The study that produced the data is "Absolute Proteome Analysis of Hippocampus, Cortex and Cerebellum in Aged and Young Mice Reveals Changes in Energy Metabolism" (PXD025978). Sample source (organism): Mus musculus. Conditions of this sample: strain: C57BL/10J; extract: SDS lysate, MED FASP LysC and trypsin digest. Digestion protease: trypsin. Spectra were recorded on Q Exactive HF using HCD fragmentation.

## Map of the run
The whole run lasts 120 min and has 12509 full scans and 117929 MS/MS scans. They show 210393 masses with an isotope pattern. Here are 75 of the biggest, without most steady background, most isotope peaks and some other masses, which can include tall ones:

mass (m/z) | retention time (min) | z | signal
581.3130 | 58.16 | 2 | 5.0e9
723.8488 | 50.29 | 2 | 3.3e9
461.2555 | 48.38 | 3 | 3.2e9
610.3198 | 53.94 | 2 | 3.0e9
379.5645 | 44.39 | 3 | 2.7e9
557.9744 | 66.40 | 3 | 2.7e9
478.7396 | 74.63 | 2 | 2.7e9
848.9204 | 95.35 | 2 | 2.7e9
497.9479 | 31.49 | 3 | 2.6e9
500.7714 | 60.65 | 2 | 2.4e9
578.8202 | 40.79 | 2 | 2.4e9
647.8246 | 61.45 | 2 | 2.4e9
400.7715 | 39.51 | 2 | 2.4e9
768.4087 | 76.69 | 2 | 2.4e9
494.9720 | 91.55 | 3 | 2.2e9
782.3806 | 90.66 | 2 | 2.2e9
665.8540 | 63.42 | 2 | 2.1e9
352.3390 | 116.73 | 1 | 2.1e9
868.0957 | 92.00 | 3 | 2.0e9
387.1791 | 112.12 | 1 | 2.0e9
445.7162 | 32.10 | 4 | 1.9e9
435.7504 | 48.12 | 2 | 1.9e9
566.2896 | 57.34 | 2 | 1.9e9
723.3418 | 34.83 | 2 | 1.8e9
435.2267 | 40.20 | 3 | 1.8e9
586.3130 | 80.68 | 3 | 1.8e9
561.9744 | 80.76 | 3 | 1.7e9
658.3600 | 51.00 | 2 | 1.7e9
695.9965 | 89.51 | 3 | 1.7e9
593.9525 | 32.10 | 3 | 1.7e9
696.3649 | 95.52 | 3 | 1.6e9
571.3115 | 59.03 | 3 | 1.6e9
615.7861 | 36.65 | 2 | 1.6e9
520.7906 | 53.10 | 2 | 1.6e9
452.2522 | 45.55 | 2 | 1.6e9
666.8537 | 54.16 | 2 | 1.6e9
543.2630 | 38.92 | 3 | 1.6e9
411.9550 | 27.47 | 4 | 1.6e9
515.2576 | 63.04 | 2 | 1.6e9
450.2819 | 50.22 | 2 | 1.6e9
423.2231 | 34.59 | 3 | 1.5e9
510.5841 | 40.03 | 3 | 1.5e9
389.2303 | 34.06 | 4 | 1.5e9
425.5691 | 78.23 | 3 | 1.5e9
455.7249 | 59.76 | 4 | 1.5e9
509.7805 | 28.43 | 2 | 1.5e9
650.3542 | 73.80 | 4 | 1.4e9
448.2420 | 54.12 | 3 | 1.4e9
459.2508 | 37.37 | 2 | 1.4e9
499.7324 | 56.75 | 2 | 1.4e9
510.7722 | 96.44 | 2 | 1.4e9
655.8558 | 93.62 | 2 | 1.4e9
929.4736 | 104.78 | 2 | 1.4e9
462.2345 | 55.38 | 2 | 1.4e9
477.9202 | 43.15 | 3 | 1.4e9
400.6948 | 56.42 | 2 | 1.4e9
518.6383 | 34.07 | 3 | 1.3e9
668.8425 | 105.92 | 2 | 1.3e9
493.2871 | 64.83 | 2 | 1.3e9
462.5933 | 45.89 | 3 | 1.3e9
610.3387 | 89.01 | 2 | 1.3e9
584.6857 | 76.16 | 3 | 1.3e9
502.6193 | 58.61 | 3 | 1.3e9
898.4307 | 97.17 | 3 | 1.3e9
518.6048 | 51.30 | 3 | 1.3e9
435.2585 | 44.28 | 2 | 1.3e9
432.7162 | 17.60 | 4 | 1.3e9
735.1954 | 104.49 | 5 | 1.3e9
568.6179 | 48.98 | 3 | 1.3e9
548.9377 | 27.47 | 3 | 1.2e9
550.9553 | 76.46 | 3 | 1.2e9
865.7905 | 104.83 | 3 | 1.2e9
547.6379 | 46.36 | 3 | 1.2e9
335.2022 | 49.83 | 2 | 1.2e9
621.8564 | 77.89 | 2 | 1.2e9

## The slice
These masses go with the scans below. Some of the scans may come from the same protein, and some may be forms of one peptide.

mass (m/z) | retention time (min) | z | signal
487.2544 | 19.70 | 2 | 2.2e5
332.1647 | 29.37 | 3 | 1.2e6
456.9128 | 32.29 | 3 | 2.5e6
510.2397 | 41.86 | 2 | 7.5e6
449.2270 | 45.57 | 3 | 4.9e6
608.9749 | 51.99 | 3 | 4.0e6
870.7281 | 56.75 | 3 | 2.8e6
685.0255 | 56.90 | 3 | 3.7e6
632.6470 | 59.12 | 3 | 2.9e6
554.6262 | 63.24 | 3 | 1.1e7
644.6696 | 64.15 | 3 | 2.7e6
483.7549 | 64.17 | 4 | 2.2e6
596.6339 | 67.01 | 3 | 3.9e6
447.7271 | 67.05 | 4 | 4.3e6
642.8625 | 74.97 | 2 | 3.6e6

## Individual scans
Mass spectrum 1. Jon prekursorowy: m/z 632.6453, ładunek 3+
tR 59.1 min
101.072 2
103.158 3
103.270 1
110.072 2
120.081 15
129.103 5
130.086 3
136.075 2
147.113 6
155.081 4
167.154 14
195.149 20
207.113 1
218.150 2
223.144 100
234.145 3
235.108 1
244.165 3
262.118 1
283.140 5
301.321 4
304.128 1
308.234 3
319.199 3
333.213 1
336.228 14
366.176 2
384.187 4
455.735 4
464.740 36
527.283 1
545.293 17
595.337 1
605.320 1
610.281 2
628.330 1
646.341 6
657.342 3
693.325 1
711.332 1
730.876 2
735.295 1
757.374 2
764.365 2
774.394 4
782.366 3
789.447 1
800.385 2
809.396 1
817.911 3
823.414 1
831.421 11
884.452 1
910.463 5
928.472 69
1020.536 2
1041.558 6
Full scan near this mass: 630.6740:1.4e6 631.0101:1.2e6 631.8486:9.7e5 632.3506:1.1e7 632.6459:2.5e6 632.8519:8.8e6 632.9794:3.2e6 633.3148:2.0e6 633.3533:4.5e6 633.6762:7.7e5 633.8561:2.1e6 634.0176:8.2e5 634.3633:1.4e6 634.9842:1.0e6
Peaks accounted for:
147.113	y1 +K
234.145	y2 +S
333.213	y3 +V
789.447	y9
657.342	y14++
730.876	y15++ +F
774.394	y16++ +S
817.911	y17++ +S
262.118	b3 +GGF
782.366	b17++
129.103	y1-H2O
130.086	y1-NH3
605.320	y13-NH3++
809.396	y17-NH3++
101.072	imm Q
110.072	imm H
120.081	imm F
Shortlist:
1. GGFSSFSQATHSAAGAVVSK: 0.90

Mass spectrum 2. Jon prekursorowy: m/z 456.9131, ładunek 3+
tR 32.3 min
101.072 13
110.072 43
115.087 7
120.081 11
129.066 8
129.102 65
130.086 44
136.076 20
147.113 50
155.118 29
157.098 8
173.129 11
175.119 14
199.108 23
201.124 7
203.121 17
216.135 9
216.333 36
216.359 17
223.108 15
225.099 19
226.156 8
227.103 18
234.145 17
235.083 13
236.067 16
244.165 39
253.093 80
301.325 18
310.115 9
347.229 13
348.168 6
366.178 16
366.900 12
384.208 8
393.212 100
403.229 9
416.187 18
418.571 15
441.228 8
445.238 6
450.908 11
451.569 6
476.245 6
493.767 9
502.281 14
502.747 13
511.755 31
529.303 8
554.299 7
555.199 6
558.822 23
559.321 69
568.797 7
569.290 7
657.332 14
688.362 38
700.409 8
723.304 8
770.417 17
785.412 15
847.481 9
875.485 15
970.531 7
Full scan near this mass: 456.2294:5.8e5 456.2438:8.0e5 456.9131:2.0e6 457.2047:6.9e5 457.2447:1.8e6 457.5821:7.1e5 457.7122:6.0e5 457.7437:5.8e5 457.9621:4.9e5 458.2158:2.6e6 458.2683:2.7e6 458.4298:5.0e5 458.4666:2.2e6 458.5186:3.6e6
Peaks accounted for:
147.113	y1 +K
234.145	y2 +S
347.229	y3 +L
502.281	y9++
558.822	y10++ +L
418.571	y11+++ +H
253.093	b2 +DH
366.178	b3 +L
511.755	b9++
129.102	y1-H2O
130.086	y1-NH3
216.135	y2-H2O
493.767	y9-NH3++
235.083	b2-H2O
348.168	b3-H2O
502.747	b9-H2O++
225.099	a2
450.908	parent-H2O+++
101.072	imm Q
110.072	imm H
Shortlist:
1. DHLQSGRLDLSK: 0.99

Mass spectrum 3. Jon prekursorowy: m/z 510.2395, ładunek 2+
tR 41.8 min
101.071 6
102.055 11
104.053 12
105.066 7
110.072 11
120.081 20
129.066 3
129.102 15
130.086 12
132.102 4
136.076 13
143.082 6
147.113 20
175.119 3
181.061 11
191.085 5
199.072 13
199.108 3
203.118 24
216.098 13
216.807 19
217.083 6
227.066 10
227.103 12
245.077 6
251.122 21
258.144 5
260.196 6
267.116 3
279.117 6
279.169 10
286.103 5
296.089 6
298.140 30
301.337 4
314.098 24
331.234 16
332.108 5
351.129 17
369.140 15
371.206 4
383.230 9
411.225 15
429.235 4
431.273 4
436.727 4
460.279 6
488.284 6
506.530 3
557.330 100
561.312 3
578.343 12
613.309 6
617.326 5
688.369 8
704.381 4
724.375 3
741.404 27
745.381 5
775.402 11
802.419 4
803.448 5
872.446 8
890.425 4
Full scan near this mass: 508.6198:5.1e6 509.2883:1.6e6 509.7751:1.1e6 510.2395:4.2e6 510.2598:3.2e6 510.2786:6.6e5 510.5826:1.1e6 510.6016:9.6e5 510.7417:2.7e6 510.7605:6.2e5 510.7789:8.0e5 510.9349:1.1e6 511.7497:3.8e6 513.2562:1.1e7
Peaks accounted for:
147.113	y1 +K
260.196	y2 +L
331.234	y3 +A
460.279	y4 +E
557.330	y5 +P
279.169	y5++
688.369	y6 +M
775.402	y7 +S
890.425	y8 +D
245.077	b2 +ED
332.108	b3 +S
129.102	y1-H2O
130.086	y1-NH3
227.066	b2-H2O
314.098	b3-H2O
102.055	a1
217.083	a2
298.140	int. PEA
411.225	int. PEAL
104.053	imm M
Shortlist:
1. EDSMPEALK: 0.99

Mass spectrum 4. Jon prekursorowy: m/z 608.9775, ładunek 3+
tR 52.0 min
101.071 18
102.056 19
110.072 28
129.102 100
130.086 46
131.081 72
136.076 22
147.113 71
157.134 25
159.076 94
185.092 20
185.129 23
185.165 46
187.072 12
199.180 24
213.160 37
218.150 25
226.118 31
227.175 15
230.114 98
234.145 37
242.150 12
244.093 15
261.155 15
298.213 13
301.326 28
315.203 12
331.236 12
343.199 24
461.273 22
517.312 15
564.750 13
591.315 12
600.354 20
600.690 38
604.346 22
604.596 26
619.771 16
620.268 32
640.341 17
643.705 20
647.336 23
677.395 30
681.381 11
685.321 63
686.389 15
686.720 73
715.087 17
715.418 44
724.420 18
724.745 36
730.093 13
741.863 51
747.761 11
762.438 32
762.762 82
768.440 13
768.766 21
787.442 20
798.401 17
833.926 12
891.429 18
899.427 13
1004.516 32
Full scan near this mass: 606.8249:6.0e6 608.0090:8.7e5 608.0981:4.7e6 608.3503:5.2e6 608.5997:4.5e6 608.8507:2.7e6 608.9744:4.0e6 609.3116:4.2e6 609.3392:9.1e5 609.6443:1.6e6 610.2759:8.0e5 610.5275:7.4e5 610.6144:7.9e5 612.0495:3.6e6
Peaks accounted for: -
Shortlist: no reliable match

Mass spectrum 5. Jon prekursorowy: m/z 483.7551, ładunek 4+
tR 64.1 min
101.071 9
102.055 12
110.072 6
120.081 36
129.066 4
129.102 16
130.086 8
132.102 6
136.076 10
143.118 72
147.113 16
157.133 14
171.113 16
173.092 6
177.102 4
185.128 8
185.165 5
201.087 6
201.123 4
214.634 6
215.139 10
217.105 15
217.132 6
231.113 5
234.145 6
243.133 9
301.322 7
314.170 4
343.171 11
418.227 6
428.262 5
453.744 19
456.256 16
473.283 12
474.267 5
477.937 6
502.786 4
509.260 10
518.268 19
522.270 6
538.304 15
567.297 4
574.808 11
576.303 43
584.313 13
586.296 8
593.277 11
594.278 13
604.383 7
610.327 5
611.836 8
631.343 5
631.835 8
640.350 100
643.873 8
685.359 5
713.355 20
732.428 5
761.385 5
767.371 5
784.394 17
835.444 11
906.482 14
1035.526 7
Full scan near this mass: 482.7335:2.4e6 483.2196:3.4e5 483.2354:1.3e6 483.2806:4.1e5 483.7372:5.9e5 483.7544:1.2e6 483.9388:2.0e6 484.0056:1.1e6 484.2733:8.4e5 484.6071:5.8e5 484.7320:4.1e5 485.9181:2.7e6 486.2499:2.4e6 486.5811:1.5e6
Peaks accounted for:
147.113	y1 +K
234.145	y2 +S
604.383	y5 +TRI
732.428	y6 +Q
835.444	y7 +C
418.227	y7++
906.482	y8 +A
453.744	y8++
1035.526	y9 +E
518.268	y9++
574.808	y10++ +L
610.327	y11++ +A
343.171	b3 +ARD
456.256	b4 +I
584.313	b5 +Q
713.355	b6 +E
784.394	b7 +A
129.102	y1-H2O
130.086	y1-NH3
509.260	y9-H2O++
767.371	b7-NH3
428.262	a4
685.359	a6
314.170	int. EAL
101.071	imm Q
102.055	imm E
Shortlist:
1. ARDIQEALEACQTRISK: 0.99

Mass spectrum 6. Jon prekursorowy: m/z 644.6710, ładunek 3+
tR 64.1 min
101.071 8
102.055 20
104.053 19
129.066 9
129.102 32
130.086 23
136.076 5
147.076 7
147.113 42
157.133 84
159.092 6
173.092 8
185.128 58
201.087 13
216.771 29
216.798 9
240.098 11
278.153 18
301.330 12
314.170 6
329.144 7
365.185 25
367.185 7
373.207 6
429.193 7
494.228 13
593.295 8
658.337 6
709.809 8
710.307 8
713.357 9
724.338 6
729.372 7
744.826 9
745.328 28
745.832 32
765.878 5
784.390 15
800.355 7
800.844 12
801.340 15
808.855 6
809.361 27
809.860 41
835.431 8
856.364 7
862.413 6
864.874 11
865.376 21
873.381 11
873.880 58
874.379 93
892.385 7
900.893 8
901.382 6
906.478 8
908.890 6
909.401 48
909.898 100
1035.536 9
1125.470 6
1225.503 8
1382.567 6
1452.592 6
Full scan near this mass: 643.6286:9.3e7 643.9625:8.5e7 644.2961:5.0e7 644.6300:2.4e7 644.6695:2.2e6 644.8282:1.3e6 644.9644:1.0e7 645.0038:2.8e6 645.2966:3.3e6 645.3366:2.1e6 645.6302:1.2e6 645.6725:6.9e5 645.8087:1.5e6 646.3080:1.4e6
The same neutral mass as scan 5, at another charge and at about the same time. The peaks in common include scan 5's b6, b7, y1, y7, y8 and y9.
Peaks accounted for:
147.113	y1 +K
835.431	y7
906.478	y8 +A
1035.536	y9 +E
713.357	b6
784.390	b7 +A
129.102	y1-H2O
130.086	y1-NH3
101.071	imm Q
102.055	imm E
Shortlist:
1. ARDIQEALEACQTRISK: 0.90
Probable second peptide in the scan: LAEQAERYDEMVESMK/3 at m/z 643.63, with b2 185.128, y2 278.153, b3 314.170, y3 365.185, y4 494.228, y5 593.295, y6 724.338

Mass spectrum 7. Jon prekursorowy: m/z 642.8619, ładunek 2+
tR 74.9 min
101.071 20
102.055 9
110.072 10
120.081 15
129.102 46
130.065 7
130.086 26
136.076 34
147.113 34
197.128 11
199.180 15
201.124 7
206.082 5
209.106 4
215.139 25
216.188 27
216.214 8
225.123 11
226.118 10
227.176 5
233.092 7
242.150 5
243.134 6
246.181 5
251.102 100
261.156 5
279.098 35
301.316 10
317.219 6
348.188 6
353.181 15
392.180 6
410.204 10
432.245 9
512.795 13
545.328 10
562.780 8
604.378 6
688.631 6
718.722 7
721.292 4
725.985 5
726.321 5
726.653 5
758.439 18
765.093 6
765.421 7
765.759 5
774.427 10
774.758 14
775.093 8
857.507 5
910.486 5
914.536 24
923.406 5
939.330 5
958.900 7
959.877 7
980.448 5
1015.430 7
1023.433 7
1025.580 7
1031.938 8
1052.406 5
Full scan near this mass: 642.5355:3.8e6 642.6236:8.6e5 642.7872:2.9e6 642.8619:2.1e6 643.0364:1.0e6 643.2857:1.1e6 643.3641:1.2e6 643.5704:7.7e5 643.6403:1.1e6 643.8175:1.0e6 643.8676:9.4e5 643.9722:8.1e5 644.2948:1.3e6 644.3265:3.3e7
Peaks accounted for:
147.113	y1 +K
246.181	y2 +V
317.219	y3 +A
432.245	y4 +D
545.328	y5 +I
758.439	y7 +NV
857.507	y8 +V
914.536	y9 +G
243.134	b2 +EL
129.102	y1-H2O
130.086	y1-NH3
512.795	y10-H2O++
225.123	b2-H2O
353.181	b3-H2O
410.204	b4-H2O
102.055	a1
215.139	a2
101.071	imm Q
Shortlist:
1. ELQGVNVIDAVK: 0.99

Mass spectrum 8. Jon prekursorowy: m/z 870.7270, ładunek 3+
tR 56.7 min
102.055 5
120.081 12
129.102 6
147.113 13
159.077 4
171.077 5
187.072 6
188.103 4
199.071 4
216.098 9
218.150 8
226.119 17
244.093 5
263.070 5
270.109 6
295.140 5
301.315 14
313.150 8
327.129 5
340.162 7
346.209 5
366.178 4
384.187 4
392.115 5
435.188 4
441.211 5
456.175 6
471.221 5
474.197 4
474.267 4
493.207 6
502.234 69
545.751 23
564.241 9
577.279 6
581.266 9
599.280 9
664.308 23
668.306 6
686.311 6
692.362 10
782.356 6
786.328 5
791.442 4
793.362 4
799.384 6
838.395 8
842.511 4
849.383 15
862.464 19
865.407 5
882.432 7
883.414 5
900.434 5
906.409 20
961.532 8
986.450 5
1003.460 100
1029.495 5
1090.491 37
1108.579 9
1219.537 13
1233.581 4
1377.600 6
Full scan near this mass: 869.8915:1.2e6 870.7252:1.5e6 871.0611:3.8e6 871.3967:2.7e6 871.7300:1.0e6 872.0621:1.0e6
Peaks accounted for:
147.113	y1 +K
218.150	y2 +A
346.209	y3 +Q
474.267	y4 +Q
577.279	y5 +C
664.308	y6 +S
849.383	y8 +GQ
906.409	y9 +G
1003.460	y10 +P
502.234	y10++
1090.491	y11 +S
545.751	y11++
1219.537	y12 +E
1377.600	y14 +GT
216.098	b2 +QS
313.150	b3 +P
441.211	b4 +Q
599.280	b6 +SA
686.311	b7 +S
900.434	b9 +LT
1233.581	b12 +FGE
129.102	y1-H2O
199.071	b2-NH3
295.140	b3-H2O
581.266	b6-H2O
668.306	b7-H2O
882.432	b9-H2O
883.414	b9-NH3
1029.495	b10-H2O
188.103	a2
159.077	int. SA
187.072	int. GE
226.119	int. PQ
244.093	int. GEG
340.162	int. PGGQ
384.187	int. PQSA
435.188	int. TFGE
471.221	int. PQSAS
102.055	imm E
120.081	imm F
Shortlist:
1. QSPQSASLTFGEGTESPGGQSCQQAK: 0.99

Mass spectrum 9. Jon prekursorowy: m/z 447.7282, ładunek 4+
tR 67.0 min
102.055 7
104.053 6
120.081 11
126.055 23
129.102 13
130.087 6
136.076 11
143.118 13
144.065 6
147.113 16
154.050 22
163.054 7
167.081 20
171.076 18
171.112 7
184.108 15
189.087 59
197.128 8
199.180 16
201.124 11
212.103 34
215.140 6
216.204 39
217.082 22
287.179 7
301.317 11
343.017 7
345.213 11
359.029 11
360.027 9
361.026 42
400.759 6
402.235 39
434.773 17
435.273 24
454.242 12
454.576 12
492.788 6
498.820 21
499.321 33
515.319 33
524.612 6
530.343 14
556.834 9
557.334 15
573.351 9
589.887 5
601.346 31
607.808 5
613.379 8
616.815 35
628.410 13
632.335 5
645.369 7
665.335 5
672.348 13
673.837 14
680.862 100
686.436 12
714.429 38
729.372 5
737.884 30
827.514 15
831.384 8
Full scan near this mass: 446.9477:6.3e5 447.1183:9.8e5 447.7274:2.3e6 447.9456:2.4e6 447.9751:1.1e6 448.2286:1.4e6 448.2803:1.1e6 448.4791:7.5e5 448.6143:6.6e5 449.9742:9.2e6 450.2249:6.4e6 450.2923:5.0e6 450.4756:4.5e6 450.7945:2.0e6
Peaks accounted for:
147.113	y1 +K
530.343	y4 +NIR
645.369	y5 +D
632.335	y10++
680.862	y11++ +P
454.242	y11+++
737.884	y12++ +N
524.612	y13+++ +P
217.082	b2 +SE
129.102	y1-H2O
130.087	y1-NH3
672.348	y11-NH3++
729.372	y12-NH3++
189.087	a2
102.055	imm E
104.053	imm M
454.576	y11+++ isotope
Shortlist:
1. SEPNPLRSMMDNIRK: 0.99

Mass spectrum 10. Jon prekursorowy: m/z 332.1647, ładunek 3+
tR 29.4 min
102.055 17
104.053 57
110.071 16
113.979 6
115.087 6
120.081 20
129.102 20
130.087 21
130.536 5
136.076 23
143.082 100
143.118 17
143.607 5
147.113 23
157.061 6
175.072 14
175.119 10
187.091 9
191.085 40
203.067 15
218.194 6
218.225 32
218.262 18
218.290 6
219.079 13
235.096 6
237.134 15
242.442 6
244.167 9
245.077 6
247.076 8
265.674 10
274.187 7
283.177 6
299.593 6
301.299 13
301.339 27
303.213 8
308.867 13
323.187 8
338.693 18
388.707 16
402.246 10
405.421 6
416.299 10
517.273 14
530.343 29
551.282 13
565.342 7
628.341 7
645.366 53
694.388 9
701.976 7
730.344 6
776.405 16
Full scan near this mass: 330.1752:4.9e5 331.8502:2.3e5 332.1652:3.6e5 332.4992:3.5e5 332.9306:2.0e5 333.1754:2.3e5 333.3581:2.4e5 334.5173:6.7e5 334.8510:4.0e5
Relative to scan 9, this peptide measures about 793.41 Da lighter. Recurring here: scan 9's y1, y4 and y5.
Peaks accounted for:
147.113	y1 +K
303.213	y2 +R
416.299	y3 +I
530.343	y4 +N
265.674	y4++
645.366	y5 +D
323.187	y5++
776.405	y6 +M
388.707	y6++
219.079	b2 +SM
129.102	y1-H2O
130.087	y1-NH3
628.341	y5-NH3
191.085	a2
104.053	imm M
Shortlist:
1. SMMDNIRK: 0.99

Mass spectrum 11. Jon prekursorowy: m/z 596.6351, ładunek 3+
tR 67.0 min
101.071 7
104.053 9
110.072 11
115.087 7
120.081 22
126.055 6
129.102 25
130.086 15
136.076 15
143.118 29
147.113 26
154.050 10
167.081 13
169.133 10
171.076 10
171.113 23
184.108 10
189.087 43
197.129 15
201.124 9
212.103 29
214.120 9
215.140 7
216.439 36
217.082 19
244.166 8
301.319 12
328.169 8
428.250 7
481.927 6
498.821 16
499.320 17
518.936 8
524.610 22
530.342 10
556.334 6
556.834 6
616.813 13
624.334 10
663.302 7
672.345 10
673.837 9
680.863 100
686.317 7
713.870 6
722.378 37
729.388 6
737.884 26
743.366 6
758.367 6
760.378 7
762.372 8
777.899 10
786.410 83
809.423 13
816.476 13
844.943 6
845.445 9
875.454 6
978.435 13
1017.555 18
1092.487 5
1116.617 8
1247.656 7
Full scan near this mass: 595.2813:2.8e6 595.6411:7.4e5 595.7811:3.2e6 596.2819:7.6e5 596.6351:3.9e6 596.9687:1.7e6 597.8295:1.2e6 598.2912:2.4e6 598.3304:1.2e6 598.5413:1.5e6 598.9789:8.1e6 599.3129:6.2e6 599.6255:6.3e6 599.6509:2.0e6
The same neutral mass as scan 9, in a different charge state and at about the same time. Shared peaks include scan 9's b2, y1, y4, y11++, y12++ and y13+++.
Peaks accounted for:
147.113	y1 +K
530.342	y4 +NIR
680.863	y11++
737.884	y12++ +N
786.410	y13++ +P
524.610	y13+++
217.082	b2 +SE
129.102	y1-H2O
130.086	y1-NH3
672.345	y11-NH3++
777.899	y13-NH3++
189.087	a2
104.053	imm M
Shortlist:
1. SEPNPLRSMMDNIRK: 0.90

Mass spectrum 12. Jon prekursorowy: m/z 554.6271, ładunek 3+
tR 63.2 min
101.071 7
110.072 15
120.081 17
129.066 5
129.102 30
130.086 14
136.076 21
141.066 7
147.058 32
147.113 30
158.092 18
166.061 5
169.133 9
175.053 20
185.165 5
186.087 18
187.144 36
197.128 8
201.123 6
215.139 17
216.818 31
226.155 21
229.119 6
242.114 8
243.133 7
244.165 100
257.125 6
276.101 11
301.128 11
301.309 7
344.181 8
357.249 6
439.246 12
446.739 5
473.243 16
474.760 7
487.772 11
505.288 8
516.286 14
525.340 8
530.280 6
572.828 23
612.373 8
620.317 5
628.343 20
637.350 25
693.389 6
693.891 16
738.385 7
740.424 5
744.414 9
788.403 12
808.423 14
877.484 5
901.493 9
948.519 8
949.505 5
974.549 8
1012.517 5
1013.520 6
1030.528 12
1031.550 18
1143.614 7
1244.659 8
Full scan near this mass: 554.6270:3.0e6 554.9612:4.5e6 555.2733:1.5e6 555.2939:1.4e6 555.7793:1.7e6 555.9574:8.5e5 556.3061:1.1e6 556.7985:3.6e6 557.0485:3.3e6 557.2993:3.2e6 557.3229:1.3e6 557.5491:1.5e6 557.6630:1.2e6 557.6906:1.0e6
Peaks accounted for:
147.113	y1 +K
244.165	y2 +P
357.249	y3 +L
525.340	y5 +PA
612.373	y6 +S
740.424	y7 +Q
877.484	y8 +H
439.246	y8++
974.549	y9 +P
487.772	y9++
1031.550	y10 +G
516.286	y10++
572.828	y11++ +L
637.350	y12++ +E
693.891	y13++ +L
744.414	y14++ +T
175.053	b2 +AC
276.101	b3 +T
129.102	y1-H2O
130.086	y1-NH3
226.155	y2-H2O
628.343	y12-H2O++
147.058	a2
187.144	int. TL-CO
197.128	int. TL-H2O
215.139	int. TL
243.133	int. LE
344.181	int. TLE
101.071	imm Q
110.072	imm H
Shortlist:
1. ACTLELGPHQSPALPK: 0.99

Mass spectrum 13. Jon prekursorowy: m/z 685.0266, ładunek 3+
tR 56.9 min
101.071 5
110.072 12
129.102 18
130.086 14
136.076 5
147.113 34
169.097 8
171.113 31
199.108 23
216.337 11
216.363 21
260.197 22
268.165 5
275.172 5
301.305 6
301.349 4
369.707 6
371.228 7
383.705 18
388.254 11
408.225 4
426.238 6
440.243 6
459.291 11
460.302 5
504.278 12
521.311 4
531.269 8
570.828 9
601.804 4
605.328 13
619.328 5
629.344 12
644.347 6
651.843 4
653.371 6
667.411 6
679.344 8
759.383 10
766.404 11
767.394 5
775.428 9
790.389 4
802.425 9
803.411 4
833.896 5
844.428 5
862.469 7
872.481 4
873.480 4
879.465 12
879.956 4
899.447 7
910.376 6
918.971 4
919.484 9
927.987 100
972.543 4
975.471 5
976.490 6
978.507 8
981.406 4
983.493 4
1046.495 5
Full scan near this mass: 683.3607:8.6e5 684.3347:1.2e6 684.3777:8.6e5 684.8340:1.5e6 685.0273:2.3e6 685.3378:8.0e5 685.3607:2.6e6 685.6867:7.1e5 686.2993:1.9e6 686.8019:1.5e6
Peaks accounted for:
605.328	y5
775.428	y7 +GI
862.469	y8 +S
976.490	y9 +N
601.804	y11++ +PE
879.465	y17++
927.987	y18++ +P
978.507	y19++ +T
199.108	b2 +PT
426.238	b9++
918.971	y18-H2O++
919.484	y18-NH3++
759.383	b16-H2O++
171.113	a2
268.165	a3
679.344	parent-NH3+++
Shortlist:
1. PTPASRLGAPENSGISTLER: 0.90

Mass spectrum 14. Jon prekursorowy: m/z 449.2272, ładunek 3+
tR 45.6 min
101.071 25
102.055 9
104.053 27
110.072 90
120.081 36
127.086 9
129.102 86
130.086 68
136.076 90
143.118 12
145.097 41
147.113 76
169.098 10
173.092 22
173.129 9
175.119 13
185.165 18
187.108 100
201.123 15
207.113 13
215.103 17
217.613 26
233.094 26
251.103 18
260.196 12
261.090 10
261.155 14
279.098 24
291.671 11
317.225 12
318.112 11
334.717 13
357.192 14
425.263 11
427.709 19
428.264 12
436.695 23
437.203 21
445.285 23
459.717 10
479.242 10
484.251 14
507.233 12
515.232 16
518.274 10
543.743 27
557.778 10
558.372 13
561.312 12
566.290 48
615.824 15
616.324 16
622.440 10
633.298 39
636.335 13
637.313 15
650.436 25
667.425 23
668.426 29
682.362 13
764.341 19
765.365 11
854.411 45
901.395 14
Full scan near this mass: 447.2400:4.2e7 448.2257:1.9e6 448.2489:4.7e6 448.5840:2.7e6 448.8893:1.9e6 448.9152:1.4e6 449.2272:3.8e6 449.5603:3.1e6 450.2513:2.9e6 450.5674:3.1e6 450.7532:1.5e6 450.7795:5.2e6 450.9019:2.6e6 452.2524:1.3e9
Peaks accounted for:
147.113	y1 +K
260.196	y2 +L
291.671	y5++ +HQG
357.192	y6++ +M
566.290	y9++ +FRD
615.824	y10++ +V
215.103	b2 +DV
518.274	b4 +FR
633.298	b5 +D
764.341	b6 +M
901.395	b7 +H
515.232	b8++ +Q
543.743	b9++ +G
129.102	y1-H2O
130.086	y1-NH3
557.778	y9-NH3++
187.108	a2
101.071	imm Q
104.053	imm M
110.072	imm H
120.081	imm F
616.324	y10++ isotope
Shortlist:
1. DVFRDMHQGLK: 0.99

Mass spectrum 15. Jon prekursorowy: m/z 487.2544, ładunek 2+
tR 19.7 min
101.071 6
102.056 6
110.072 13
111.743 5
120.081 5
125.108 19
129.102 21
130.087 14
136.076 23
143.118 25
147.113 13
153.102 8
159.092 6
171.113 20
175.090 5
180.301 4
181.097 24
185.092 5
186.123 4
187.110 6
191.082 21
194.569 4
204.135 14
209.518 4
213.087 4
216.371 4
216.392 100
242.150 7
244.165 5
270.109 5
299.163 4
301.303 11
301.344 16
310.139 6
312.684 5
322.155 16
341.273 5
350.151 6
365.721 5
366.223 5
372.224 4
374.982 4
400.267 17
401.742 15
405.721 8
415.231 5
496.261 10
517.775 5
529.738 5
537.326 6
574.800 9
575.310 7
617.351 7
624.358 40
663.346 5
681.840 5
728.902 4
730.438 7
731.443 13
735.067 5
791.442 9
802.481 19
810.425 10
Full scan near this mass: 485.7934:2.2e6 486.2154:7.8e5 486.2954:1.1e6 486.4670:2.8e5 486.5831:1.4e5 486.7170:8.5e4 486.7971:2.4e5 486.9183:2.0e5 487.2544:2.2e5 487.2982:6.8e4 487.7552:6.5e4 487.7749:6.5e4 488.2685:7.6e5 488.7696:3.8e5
Peaks accounted for:
147.113	y1 +K
400.267	y3 +PR
537.326	y4 +H
624.358	y5 +S
312.684	y5++
405.721	y6++ +W
350.151	b2 +YW
129.102	y1-H2O
130.087	y1-NH3
322.155	a2
110.072	imm H
136.076	imm Y
159.092	imm W
Shortlist:
1. YWSHPRK: 0.99

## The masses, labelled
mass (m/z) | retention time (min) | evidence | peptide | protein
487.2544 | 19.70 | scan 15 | YWSHPRK | Rps29
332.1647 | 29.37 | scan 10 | SMMDNIRK | Smim18
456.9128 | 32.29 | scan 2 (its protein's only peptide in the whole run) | DHLQSGRLDLSK | Ddx50 (rests on one peptide)
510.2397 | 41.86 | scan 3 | EDSMPEALK | Farp1
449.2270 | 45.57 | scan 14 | DVFRDMHQGLK | Tmcc1
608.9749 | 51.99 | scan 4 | not assigned | -
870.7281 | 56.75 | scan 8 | QSPQSASLTFGEGTESPGGQSCQQAK | Farp1
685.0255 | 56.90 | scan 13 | PTPASRLGAPENSGISTLER | Farp1
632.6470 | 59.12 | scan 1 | GGFSSFSQATHSAAGAVVSK | Tmcc1
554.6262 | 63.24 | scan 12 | ACTLELGPHQSPALPK | Farp1
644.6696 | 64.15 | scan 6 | ARDIQEALEACQTRISK | Tmcc1
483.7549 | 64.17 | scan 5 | ARDIQEALEACQTRISK | Tmcc1
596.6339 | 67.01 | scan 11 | SEPNPLRSMMDNIRK | Smim18
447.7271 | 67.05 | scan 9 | SEPNPLRSMMDNIRK | Smim18
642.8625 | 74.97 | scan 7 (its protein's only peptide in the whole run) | ELQGVNVIDAVK | Lrrtm3 (rests on one peptide)

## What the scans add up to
- Scans 1, 5, 6 and 14: 3 peptides of Transmembrane and coiled-coil domains protein 1 (Tmcc1, Q69ZZ6). These scans cover residues 316-326, 345-364 and 541-557 of its 649 residues.
- Scans 3, 8, 12 and 13: 4 peptides of FERM, ARHGEF and pleckstrin domain-containing protein 1 (Farp1, F8VPU2). These scans cover residues 8-27, 388-413, 417-432 and 575-583 of its 1048 residues.
- Scans 9, 10 and 11: 2 peptides of Small integral membrane protein 18 (Smim18, J3QNP2). These scans cover residues 73-87 of its 93 residues.